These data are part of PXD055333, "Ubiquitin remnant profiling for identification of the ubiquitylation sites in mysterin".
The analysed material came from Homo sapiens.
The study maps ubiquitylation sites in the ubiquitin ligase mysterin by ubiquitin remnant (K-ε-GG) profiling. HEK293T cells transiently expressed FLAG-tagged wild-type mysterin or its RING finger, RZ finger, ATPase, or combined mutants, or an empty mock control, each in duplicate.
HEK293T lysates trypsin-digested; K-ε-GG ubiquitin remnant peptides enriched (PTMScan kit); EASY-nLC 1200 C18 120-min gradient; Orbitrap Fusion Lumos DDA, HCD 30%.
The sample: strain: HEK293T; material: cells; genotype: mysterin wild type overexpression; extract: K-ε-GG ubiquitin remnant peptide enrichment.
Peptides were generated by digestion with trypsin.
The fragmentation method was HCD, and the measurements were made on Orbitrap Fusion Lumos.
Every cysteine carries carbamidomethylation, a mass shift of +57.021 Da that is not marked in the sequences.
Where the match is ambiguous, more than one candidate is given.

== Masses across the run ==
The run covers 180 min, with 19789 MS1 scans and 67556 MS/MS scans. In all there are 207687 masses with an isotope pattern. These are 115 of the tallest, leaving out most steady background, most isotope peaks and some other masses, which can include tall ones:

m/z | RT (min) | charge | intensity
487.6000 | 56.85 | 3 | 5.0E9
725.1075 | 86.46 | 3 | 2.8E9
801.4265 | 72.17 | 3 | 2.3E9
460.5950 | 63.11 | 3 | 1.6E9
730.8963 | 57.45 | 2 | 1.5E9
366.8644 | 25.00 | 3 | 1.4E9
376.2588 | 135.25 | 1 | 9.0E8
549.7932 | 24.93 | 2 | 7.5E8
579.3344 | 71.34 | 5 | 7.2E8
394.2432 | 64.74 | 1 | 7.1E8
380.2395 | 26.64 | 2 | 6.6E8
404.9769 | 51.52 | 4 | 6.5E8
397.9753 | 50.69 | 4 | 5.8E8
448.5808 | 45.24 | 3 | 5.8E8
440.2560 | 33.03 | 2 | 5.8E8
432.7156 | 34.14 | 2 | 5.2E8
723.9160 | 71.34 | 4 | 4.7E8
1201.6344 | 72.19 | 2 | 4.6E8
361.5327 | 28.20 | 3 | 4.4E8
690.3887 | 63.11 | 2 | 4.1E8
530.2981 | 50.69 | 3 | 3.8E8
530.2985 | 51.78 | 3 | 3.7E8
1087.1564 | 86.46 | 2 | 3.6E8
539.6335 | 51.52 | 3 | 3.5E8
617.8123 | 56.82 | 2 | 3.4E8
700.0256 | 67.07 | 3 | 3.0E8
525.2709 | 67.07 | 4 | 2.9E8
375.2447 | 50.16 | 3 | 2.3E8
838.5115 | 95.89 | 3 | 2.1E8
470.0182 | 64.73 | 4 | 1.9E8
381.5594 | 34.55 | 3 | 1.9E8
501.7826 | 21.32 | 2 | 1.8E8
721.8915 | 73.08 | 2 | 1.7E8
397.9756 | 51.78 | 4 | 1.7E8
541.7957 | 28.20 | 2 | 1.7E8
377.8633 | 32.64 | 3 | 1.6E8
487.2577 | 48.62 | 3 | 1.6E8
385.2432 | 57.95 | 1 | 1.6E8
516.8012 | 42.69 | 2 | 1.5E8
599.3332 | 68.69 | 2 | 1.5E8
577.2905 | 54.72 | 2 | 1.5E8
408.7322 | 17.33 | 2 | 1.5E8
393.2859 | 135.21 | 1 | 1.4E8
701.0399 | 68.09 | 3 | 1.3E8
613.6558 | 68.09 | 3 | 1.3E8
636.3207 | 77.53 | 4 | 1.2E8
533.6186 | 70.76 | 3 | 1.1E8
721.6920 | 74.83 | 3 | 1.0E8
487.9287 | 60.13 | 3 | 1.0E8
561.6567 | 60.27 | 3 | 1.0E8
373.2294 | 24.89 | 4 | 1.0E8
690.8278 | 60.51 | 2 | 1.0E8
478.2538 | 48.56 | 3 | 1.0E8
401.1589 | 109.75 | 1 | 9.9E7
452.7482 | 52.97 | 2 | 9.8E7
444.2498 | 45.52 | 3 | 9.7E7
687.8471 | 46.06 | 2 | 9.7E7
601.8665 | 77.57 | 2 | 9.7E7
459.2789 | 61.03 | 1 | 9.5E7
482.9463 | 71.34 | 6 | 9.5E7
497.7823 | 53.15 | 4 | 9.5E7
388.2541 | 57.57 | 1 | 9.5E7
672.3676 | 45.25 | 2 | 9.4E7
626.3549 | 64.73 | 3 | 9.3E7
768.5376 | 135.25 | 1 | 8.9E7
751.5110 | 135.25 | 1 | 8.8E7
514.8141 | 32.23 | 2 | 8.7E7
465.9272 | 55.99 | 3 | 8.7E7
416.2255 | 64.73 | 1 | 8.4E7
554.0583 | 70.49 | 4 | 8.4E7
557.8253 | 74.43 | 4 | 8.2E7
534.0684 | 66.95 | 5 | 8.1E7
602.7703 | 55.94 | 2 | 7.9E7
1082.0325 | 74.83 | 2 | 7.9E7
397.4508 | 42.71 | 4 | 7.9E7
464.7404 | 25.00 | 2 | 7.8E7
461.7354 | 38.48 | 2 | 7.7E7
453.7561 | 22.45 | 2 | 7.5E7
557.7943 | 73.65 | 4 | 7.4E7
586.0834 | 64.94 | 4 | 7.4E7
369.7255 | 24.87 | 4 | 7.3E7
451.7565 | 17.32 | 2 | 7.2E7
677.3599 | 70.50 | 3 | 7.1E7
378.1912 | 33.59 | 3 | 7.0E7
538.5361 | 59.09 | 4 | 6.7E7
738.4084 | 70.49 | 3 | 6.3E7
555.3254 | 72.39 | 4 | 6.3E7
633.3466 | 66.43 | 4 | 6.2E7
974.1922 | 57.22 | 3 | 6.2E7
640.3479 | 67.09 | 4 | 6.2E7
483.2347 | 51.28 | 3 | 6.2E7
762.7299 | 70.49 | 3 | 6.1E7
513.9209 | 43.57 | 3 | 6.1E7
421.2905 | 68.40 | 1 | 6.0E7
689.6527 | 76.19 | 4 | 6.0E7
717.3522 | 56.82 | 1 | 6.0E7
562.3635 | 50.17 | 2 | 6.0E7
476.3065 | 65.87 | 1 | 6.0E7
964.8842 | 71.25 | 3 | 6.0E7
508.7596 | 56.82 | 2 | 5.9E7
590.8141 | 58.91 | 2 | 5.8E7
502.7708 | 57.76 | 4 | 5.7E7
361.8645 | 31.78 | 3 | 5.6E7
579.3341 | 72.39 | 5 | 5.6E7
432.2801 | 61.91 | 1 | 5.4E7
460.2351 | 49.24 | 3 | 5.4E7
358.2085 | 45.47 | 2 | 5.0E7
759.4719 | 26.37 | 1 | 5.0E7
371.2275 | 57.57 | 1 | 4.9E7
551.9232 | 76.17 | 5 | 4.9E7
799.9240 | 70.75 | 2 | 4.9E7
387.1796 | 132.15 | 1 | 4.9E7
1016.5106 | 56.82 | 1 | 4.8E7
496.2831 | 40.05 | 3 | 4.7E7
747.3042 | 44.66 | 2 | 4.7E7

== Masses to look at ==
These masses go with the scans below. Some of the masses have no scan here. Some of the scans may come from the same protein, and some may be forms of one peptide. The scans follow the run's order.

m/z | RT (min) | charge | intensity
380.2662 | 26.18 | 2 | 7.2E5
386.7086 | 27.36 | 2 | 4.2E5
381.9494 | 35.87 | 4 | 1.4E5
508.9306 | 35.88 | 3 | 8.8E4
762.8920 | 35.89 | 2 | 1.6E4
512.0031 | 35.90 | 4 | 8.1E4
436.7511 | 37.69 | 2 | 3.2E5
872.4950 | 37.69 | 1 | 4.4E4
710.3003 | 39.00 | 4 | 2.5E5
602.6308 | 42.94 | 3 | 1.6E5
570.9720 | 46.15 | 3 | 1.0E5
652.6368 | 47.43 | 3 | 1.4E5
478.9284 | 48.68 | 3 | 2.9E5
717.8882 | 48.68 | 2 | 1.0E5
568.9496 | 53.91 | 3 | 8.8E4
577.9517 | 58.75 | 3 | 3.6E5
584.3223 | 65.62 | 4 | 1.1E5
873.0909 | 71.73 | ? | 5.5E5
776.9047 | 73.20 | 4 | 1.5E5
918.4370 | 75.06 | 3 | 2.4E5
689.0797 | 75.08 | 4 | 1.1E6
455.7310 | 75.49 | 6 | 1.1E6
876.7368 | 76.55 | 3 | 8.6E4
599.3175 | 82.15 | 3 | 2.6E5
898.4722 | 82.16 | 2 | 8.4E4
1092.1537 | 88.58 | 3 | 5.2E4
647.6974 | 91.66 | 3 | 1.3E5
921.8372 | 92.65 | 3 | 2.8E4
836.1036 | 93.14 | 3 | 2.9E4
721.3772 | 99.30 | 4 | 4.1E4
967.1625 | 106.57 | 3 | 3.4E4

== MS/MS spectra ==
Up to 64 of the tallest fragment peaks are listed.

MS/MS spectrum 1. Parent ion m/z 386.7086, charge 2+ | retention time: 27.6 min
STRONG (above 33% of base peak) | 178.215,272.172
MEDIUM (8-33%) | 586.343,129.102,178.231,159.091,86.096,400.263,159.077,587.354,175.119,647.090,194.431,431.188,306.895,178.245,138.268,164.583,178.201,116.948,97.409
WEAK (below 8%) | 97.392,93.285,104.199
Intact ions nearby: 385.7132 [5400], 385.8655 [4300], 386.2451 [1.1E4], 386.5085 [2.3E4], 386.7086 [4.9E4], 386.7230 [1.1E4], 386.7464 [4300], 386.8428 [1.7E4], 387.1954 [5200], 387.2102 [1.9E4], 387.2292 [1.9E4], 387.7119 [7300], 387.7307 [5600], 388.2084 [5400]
Fragment annotation: no assignments
Best candidate: not identified

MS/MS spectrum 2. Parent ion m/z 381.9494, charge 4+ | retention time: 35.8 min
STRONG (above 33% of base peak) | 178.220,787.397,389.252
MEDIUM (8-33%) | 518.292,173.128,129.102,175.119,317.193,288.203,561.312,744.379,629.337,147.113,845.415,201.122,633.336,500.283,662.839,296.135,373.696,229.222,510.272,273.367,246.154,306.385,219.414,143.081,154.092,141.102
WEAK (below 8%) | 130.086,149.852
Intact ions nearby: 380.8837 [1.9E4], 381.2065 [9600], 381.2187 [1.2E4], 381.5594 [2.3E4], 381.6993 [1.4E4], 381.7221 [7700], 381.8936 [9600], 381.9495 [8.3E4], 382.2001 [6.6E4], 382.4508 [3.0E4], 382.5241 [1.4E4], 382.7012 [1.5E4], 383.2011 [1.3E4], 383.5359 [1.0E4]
Fragment annotation: 175.119 y1, 288.203 y2, 389.252 y3, 518.292 y4, 787.397 y7, 662.839 y11 2+, 201.122 b2, 500.283 y4-H2O, 173.128 a2, 296.135 internal SAH
Best candidate: VTSAHK[GG]GPDETLR - very high, 99%
From: Bifunctional phosphoribosylaminoimidazole carboxylase/phosphoribosylaminoimidazole succinocarboxamide synthetase (PAICS, P22234)

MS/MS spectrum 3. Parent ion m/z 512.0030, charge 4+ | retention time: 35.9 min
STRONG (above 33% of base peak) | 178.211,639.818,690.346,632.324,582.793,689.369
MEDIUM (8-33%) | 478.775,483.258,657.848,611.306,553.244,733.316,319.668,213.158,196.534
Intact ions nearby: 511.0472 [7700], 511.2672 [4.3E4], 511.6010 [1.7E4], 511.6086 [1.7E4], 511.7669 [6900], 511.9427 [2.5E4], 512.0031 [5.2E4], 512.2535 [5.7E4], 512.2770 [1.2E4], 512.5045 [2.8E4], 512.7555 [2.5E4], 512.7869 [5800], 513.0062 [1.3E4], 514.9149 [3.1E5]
Fragment annotation: 639.818 y10 2+, 690.346 y11 2+, 553.244 b5, 632.324 y5-H2O
Best candidate: VSHDNLTVERDESSSK[GG]K - low, 50% or VSHDNLTVERDESSSKK[GG] - very low, 5%
Positional isomers that this scan does not fully resolve.
From: E3 ubiquitin-protein ligase Midline-1 (MID1, O15344), if the peptide is right

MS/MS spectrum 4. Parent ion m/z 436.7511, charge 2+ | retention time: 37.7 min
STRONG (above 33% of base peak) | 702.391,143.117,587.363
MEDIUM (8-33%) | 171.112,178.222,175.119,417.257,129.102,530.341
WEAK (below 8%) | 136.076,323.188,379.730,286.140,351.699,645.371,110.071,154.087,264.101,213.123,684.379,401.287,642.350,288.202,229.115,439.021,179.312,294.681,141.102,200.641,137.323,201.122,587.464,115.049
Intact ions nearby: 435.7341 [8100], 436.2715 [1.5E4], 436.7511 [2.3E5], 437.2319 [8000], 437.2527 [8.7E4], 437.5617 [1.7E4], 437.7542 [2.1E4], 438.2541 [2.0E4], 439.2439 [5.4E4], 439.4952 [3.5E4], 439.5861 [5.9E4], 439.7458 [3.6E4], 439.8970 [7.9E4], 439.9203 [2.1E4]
Fragment annotation: 175.119 y1, 417.257 y2, 530.341 y3, 587.363 y4, 702.391 y5, 351.699 y5 2+, 171.112 b2, 286.140 b3, 684.379 y5-H2O, 143.117 a2
Best candidate: GLDGLK[GG]R - very high, 99%
From: E3 ubiquitin-protein ligase Midline-1 (MID1, O15344) (or a close relative)

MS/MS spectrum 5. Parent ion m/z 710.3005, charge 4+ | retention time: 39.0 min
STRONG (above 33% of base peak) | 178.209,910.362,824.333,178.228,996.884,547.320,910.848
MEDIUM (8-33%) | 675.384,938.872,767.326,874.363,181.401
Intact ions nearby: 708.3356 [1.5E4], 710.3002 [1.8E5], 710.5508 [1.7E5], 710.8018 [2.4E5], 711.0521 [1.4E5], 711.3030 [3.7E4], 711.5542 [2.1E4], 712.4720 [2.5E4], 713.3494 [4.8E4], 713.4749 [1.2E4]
Fragment annotation: 547.320 y4, 675.384 y6, 824.333 b14 2+, 910.362 b16 2+, 938.872 b17 2+
Best candidate: SALEDKERDEDDEDGDGDGDGATGK[GG]K - low, 45% or SALEDKERDEDDEDGDGDGDGATGKK[GG] - very low, 15%
Positional isomers that this scan does not fully resolve.
From: Methionine aminopeptidase 2 (METAP2, P50579), if the peptide is right

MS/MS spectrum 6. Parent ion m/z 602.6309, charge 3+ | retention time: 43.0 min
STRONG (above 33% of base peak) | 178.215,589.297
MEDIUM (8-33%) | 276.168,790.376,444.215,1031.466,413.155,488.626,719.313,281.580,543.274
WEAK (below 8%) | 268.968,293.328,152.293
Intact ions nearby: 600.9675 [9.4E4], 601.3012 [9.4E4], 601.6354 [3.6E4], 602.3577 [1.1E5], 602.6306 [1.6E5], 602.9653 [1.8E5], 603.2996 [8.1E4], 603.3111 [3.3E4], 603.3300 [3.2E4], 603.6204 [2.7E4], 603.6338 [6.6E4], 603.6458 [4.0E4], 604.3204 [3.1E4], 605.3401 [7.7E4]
Fragment annotation: 276.168 y2, 589.297 y5, 790.376 y7, 444.215 y8 2+, 1031.466 y10
Best candidate: FQK[GG]ASVSGPNSPSETR - high, 90%
From: E3 ubiquitin-protein ligase Midline-1 (MID1, O15344)

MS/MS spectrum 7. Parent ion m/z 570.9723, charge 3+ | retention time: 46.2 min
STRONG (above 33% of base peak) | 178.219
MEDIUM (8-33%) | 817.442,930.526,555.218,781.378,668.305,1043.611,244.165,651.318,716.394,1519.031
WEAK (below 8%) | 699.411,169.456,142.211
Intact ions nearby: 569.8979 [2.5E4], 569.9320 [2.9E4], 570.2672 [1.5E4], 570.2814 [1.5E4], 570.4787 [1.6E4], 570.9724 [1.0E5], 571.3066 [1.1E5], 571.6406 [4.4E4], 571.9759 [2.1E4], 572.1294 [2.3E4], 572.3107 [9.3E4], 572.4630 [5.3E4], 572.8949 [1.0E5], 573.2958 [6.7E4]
Fragment annotation: 244.165 y2, 716.394 y5, 817.442 y6, 930.526 y7, 1043.611 y8, 555.218 b5, 668.305 b6, 781.378 b7
Best candidate: HSENSLLLTK[GG]TEPK - high, 90%
From: Progesterone-induced-blocking factor 1 (PIBF1, Q8WXW3)

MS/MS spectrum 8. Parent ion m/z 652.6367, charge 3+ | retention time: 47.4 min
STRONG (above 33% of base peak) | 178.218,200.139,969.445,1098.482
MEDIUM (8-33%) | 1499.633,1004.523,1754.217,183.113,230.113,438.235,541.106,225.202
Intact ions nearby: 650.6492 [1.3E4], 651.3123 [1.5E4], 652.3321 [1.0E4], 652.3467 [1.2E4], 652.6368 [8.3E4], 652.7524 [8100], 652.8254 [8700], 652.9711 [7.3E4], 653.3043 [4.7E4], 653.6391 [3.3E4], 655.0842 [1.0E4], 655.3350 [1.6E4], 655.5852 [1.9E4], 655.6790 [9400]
Fragment annotation: 438.235 y3, 969.445 y6, 1098.482 y7, 1499.633 y10, 200.139 a2, 230.113 internal TQ
Best candidate: NLTQCQLECEK[GG]YQK - high, 90%
From: Progesterone-induced-blocking factor 1 (PIBF1, Q8WXW3)

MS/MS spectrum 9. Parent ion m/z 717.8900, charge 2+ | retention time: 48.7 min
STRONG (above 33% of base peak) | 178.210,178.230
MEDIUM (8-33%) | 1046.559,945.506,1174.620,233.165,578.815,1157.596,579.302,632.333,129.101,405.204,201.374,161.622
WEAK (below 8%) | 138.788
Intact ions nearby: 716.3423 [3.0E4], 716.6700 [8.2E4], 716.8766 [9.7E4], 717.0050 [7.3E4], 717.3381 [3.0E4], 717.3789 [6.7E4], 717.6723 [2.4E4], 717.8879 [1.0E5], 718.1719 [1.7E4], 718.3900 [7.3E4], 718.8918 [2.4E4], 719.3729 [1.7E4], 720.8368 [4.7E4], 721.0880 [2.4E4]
Fragment annotation: 405.204 y3, 632.333 y5, 945.506 y7, 1046.559 y8, 1174.620 y9, 1157.596 y9-NH3, 578.815 y9-H2O 2+, 579.302 y9-NH3 2+, 233.165 a2
Best candidate: FLQTAK[GG]NITER - very high, 99%
From: E3 ubiquitin-protein ligase Midline-1 (MID1, O15344)

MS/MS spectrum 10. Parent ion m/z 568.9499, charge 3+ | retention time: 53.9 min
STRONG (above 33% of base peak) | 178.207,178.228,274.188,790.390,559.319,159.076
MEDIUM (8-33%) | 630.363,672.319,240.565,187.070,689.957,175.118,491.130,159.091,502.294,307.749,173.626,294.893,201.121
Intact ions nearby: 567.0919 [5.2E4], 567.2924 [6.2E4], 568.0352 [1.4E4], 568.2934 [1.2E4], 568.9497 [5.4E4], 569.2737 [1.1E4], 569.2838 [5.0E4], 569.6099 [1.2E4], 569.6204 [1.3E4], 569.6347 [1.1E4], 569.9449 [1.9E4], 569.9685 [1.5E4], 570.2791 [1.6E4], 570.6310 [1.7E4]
Fragment annotation: 175.118 y1, 274.188 y2, 502.294 y4, 559.319 y5, 630.363 y6, 790.390 y7, 187.070 b2, 159.076 a2
Best candidate: DATNTGIK[GG]CAGIDVR - very high, 99%
From: Methionine aminopeptidase 2 (METAP2, P50579)

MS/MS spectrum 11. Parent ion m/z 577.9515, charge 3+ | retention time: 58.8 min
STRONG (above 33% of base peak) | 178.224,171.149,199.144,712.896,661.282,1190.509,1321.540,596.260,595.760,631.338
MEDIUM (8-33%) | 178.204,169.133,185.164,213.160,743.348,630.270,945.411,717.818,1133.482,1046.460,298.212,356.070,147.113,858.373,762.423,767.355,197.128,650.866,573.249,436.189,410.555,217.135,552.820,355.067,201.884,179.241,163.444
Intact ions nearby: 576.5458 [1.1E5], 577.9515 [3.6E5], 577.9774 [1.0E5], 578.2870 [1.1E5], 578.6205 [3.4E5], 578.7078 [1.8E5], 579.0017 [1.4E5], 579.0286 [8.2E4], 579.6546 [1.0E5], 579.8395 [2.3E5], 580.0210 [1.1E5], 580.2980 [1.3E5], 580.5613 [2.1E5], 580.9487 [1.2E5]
Fragment annotation: 147.113 y1, 436.189 y3, 573.249 y4, 630.270 y5, 743.348 y6, 858.373 y7, 945.411 y8, 1046.460 y9, 1133.482 y10, 1190.509 y11, 595.760 y11 2+, 1321.540 y12, 661.282 y12 2+, 717.818 y13 2+, 767.355 y14 2+, 199.144 b2, 298.212 b3, 171.149 a2, 185.164 internal VL-CO, 213.160 internal VL, 596.260 y11 2+ M+1
Best candidate: VVVLMGSTSDLGHCEK - very high, 99%
From: Bifunctional phosphoribosylaminoimidazole carboxylase/phosphoribosylaminoimidazole succinocarboxamide synthetase (PAICS, P22234)

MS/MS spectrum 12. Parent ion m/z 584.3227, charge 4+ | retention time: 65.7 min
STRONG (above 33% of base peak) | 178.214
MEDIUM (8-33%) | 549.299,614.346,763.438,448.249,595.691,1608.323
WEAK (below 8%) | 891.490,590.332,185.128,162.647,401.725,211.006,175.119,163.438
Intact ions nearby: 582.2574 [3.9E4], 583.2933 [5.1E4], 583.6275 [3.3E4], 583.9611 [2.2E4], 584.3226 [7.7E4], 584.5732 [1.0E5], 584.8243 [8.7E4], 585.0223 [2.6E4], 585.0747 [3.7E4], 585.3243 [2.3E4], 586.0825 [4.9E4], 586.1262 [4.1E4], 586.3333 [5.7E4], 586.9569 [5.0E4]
Fragment annotation: 175.119 y1, 448.249 y4, 549.299 y5, 763.438 y7, 891.490 y8, 614.346 b5
Best candidate: KKEEVPEFTK[GG]IQTLTSSVR - high, 85%
From: NADPH--cytochrome P450 reductase (POR, P16435)

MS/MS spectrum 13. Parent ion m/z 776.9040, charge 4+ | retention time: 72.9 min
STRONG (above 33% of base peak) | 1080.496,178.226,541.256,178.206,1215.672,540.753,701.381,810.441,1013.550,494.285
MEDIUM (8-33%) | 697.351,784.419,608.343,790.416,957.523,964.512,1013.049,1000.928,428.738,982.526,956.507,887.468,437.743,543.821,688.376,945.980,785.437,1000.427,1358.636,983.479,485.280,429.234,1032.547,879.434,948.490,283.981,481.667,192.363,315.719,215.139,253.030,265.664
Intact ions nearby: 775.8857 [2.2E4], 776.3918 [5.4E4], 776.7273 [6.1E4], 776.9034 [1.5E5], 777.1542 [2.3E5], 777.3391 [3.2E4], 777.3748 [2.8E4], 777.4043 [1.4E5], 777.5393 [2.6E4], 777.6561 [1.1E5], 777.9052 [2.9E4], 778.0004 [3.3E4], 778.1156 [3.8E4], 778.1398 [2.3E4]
Fragment annotation: no assignments
Best candidate: no peptide assigned

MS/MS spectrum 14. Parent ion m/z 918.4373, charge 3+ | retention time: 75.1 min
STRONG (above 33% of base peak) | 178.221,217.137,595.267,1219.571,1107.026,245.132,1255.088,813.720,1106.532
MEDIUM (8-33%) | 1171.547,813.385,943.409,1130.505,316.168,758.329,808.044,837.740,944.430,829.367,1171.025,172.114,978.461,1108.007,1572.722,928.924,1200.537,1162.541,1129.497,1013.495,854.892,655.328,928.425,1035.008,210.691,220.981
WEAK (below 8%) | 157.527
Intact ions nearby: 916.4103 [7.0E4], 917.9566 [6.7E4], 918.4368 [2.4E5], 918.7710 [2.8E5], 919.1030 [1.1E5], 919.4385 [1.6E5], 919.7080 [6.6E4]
Fragment annotation: 595.267 y4, 758.329 y5, 829.367 y6, 943.409 y7, 1129.497 y8, 1200.537 y9, 854.892 y12 2+, 928.425 y13 2+, 1106.532 y17 2+, 1171.025 y18 2+, 1219.571 y19 2+, 813.385 y19 3+, 1255.088 y20 2+, 245.132 b2, 316.168 b3, 1162.541 y18-NH3 2+, 217.137 a2, 813.720 y19 3+ M+1, 928.924 y13 2+ M+1, 1107.026 y17 2+ M+1
Best candidate: MIAPEGSLVFHEK[GG]AWNAYPYCR - very high, 99%
From: Phosphatidylinositol transfer protein beta isoform (PITPNB, P48739)

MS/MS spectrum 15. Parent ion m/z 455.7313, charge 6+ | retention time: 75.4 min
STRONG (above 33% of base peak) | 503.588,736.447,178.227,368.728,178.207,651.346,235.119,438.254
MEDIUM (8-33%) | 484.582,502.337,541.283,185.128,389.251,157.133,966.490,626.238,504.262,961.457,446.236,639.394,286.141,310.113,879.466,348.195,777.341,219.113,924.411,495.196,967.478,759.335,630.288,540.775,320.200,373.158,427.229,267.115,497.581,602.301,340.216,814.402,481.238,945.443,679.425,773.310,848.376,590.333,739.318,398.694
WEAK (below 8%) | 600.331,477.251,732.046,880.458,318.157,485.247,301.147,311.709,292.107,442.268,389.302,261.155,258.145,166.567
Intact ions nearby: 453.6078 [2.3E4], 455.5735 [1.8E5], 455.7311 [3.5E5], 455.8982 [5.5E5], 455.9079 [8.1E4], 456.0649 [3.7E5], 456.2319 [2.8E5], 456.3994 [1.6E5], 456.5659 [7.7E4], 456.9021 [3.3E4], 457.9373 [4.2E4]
Fragment annotation: 389.251 y2, 502.337 y3, 639.394 y4, 320.200 y4 2+, 736.447 y5, 368.728 y5 2+, 442.268 y6 2+, 600.331 y9 2+, 446.236 y10 3+, 484.582 y11 3+, 503.588 y12 3+, 541.283 y13 3+, 185.128 b2, 348.195 b3, 814.402 b7, 961.457 b8, 481.238 b8 2+, 398.694 b7-H2O 2+, 602.301 b10-H2O 2+, 157.133 a2, 235.119 internal PH, 286.141 internal IGD, 310.113 internal GDH
Best candidate: LAYMPHTFFIGDHANMFPHLK[GG]K - moderate, 80% or LAYMPHTFFIGDHANMFPHLKK[GG] - very low, 15%
Positional isomers that this scan does not fully resolve.
From: UDP-N-acetylglucosamine--peptide N-acetylglucosaminyltransferase 110 kDa subunit (OGT, O15294)

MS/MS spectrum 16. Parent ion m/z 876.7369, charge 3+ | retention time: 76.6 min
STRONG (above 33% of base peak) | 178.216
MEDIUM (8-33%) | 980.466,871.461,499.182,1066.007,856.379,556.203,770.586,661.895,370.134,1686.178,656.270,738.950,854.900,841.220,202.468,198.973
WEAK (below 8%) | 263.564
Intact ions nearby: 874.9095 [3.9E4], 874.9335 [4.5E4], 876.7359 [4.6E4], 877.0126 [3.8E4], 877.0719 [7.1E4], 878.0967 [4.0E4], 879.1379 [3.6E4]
Fragment annotation: 656.270 y5, 856.379 y7, 980.466 y16 2+, 370.134 b4, 499.182 b5, 556.203 b6
Best candidate: [Gln->pyro-Glu]-QSNGEGIGVFQQSSK[GG]QSLFDSCK - high, 90%
From: Solute carrier family 15 member 4 (SLC15A4, Q8N697)

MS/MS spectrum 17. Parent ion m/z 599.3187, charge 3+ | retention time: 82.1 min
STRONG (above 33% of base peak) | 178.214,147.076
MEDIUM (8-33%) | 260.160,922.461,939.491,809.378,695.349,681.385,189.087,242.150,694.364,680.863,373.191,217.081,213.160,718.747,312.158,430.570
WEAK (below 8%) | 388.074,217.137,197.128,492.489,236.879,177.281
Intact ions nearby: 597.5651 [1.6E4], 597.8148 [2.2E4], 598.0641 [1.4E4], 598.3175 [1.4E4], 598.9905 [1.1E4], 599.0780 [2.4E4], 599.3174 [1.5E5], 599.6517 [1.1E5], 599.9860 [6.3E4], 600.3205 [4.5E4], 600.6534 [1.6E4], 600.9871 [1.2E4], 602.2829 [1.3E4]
Fragment annotation: 147.076 y1, 260.160 y2, 217.081 b2, 809.378 b7, 922.461 b8, 242.150 y2-H2O, 373.191 y3-H2O, 312.158 b3-H2O, 694.364 b11-H2O 2+, 189.087 a2
Best candidate: DTILHDNLK[GG]QLMLQ - high, 90%
From: Guanine nucleotide-binding protein subunit alpha-13 (GNA13, Q14344)

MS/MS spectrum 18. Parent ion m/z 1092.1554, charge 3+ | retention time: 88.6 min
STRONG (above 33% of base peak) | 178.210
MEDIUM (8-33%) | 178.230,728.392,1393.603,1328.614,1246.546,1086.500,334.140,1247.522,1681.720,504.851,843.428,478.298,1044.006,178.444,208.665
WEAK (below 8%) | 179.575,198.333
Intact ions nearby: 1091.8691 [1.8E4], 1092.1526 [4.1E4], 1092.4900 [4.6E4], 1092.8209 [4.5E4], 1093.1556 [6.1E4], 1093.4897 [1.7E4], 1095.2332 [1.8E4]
Fragment annotation: 728.392 y7, 843.428 y8, 1086.500 y10, 1246.546 y11, 1393.603 y12, 1681.720 y14, 334.140 b3
Best candidate: AFDANTMTSAEK[GG]VLCQFCDQDPAQDAVK - high, 90%
From: E3 ubiquitin-protein ligase Midline-1 (MID1, O15344)

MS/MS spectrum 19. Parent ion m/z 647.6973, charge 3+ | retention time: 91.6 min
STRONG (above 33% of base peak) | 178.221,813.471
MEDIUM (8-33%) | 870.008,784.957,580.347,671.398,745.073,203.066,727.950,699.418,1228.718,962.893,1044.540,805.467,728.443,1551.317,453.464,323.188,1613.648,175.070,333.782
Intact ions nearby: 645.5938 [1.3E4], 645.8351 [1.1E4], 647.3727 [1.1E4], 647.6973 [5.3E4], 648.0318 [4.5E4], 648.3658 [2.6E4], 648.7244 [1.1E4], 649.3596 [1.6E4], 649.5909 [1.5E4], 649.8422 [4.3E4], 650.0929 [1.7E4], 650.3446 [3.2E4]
Fragment annotation: 1228.718 y10, 671.398 y11 2+, 727.950 y12 2+, 784.957 y13 2+, 813.471 y14 2+, 870.008 y15 2+, 580.347 y15 3+, 203.066 b2, 175.070 a2
Best candidate: SDLGNLLKALGRLEEAK[GG] - low, 45% or SDLGNLLK[GG]ALGRLEEAK - low, 45%
Positional isomers that this scan does not fully resolve.
From: UDP-N-acetylglucosamine--peptide N-acetylglucosaminyltransferase 110 kDa subunit (OGT, O15294)

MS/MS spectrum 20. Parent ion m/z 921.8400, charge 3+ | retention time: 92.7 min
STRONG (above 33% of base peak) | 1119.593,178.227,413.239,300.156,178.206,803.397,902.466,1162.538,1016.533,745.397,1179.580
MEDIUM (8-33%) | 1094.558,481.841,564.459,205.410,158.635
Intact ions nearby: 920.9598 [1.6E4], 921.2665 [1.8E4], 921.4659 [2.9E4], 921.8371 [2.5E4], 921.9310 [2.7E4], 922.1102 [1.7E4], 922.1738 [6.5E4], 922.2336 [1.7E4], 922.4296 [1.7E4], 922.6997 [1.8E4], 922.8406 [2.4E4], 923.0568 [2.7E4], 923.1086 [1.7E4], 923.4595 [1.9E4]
Fragment annotation: 803.397 y7, 902.466 y8, 1119.593 y20 2+, 300.156 b3, 413.239 b4, 745.397 b14-H2O 2+
Best candidate: AVELLPDGTANLAK[GG]LQLVVENSAQR - low, 60%
From: Coiled-coil domain-containing protein 22 (CCDC22, O60826), if the peptide is right

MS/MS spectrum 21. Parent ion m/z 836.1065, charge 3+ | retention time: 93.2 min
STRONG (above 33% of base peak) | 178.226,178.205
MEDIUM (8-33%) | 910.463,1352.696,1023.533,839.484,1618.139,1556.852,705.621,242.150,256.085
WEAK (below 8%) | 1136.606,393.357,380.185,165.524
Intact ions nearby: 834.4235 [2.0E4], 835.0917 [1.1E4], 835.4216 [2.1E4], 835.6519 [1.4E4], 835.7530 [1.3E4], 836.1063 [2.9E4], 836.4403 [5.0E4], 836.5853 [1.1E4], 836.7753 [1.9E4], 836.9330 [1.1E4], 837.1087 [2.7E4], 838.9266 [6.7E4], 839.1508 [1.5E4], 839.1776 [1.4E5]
Fragment annotation: 910.463 y7, 1023.533 y8, 1352.696 y11, 242.150 b3, 1136.606 b11-H2O
Best candidate: VAALENQISEVSELLGTYEK[GG]AK - low, 55%
From: GRIP and coiled-coil domain-containing protein 1 (GCC1, Q96CN9), if the peptide is right

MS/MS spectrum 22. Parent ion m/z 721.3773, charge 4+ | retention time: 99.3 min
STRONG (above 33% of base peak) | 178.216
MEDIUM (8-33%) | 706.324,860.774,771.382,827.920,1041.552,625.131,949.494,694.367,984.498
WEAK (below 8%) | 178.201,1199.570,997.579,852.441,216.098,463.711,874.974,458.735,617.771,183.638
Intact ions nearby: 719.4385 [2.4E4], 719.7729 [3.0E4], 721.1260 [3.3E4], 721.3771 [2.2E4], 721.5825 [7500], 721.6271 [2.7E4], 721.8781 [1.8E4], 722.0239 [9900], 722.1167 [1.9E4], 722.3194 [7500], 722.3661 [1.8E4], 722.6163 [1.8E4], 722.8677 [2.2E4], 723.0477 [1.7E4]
Fragment annotation: 1199.570 y10, 771.382 y13 2+, 827.920 y14 2+, 984.498 y16 2+, 694.367 y17 3+, 216.098 b2, 706.324 y12-NH3 2+
Best candidate: NTELETLLAK[GG]LIQTCQHVEVNASR isolated at M+1 - high, 90%
From: E3 ubiquitin-protein ligase Midline-1 (MID1, O15344)

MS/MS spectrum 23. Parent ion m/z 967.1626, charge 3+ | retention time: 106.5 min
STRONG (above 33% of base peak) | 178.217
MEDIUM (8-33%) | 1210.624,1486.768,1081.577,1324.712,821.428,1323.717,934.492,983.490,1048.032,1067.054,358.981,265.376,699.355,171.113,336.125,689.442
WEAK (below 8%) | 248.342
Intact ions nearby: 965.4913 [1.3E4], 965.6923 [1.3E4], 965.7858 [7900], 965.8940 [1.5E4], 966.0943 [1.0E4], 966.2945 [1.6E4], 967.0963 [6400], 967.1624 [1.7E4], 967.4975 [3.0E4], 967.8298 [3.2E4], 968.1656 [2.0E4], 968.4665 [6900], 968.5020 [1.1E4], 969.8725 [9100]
Fragment annotation: 821.428 y5, 1081.577 y7, 1210.624 y8, 1323.717 y9, 1486.768 y10, 171.113 b2, 1324.712 y9 M+1
Best candidate: AVVGEEALTSDDLLYLEFLQK[GG]FER - high, 90%
From: V-type proton ATPase subunit B, brain isoform (ATP6V1B2, P21281)

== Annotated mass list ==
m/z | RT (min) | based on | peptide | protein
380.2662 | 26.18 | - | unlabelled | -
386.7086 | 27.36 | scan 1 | unlabelled | -
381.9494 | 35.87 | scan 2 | VTSAHK[GG]GPDETLR | PAICS
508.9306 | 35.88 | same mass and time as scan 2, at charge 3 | VTSAHK[GG]GPDETLR | PAICS
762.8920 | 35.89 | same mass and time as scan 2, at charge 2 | VTSAHK[GG]GPDETLR | PAICS
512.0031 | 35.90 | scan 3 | VSHDNLTVERDESSSK[GG]K (uncertain) | MID1, if the peptide is right
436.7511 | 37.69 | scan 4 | GLDGLK[GG]R | MID1 (or a close relative)
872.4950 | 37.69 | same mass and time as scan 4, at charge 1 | GLDGLK[GG]R | MID1 (or a close relative)
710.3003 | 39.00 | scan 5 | SALEDKERDEDDEDGDGDGDGATGK[GG]K (only a guess) | METAP2, if the peptide is right
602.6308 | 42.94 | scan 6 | FQK[GG]ASVSGPNSPSETR | MID1
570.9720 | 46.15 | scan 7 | HSENSLLLTK[GG]TEPK | PIBF1
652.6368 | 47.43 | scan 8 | NLTQCQLECEK[GG]YQK | PIBF1
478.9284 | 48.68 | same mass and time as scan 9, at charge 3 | FLQTAK[GG]NITER | MID1
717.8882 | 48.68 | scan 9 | FLQTAK[GG]NITER | MID1
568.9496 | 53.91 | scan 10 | DATNTGIK[GG]CAGIDVR | METAP2
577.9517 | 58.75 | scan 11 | VVVLMGSTSDLGHCEK | PAICS
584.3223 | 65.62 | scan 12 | KKEEVPEFTK[GG]IQTLTSSVR | POR
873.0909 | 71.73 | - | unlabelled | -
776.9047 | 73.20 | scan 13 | unlabelled | -
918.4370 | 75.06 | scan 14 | MIAPEGSLVFHEK[GG]AWNAYPYCR | PITPNB
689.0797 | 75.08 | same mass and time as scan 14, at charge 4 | MIAPEGSLVFHEK[GG]AWNAYPYCR | PITPNB
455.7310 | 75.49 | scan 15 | LAYMPHTFFIGDHANMFPHLK[GG]K (site uncertain) | OGT
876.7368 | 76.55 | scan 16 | [Gln->pyro-Glu]-QSNGEGIGVFQQSSK[GG]QSLFDSCK | SLC15A4
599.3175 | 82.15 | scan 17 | DTILHDNLK[GG]QLMLQ | GNA13
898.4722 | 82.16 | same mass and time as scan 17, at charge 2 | DTILHDNLK[GG]QLMLQ | GNA13
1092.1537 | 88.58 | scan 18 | AFDANTMTSAEK[GG]VLCQFCDQDPAQDAVK | MID1
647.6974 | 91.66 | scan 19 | SDLGNLLKALGRLEEAK[GG] (site uncertain) | OGT
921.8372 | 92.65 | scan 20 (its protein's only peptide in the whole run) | AVELLPDGTANLAK[GG]LQLVVENSAQR (uncertain) | CCDC22, if the peptide is right (rests on one peptide)
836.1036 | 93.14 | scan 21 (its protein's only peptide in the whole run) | VAALENQISEVSELLGTYEK[GG]AK (uncertain) | GCC1, if the peptide is right (rests on one peptide)
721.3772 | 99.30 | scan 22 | NTELETLLAK[GG]LIQTCQHVEVNASR isolated at M+1 | MID1
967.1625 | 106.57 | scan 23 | AVVGEEALTSDDLLYLEFLQK[GG]FER | ATP6V1B2

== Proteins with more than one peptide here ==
- Scans 2 and 11: 2 peptides of Bifunctional phosphoribosylaminoimidazole carboxylase/phosphoribosylaminoimidazole succinocarboxamide synthetase (PAICS, P22234). These scans cover residues 268-283 and 299-311 of its 425 residues.
- Scans 4, 6, 9, 18 and 22: 5 peptides of E3 ubiquitin-protein ligase Midline-1 (MID1, O15344). These scans cover residues 69-75, 86-101, 105-132, 234-257 and 328-338 of its 667 residues. 1 of the peptides could also come from a close relative. Scan 3 may belong here too.
- Scans 7 and 8: 2 peptides of Progesterone-induced-blocking factor 1 (PIBF1, Q8WXW3). These scans cover residues 480-493 and 699-712 of its 757 residues.
- Scans 15 and 19: 2 peptides of UDP-N-acetylglucosamine--peptide N-acetylglucosaminyltransferase 110 kDa subunit (OGT, O15294). These scans cover residues 161-177 and 696-717 of its 1046 residues.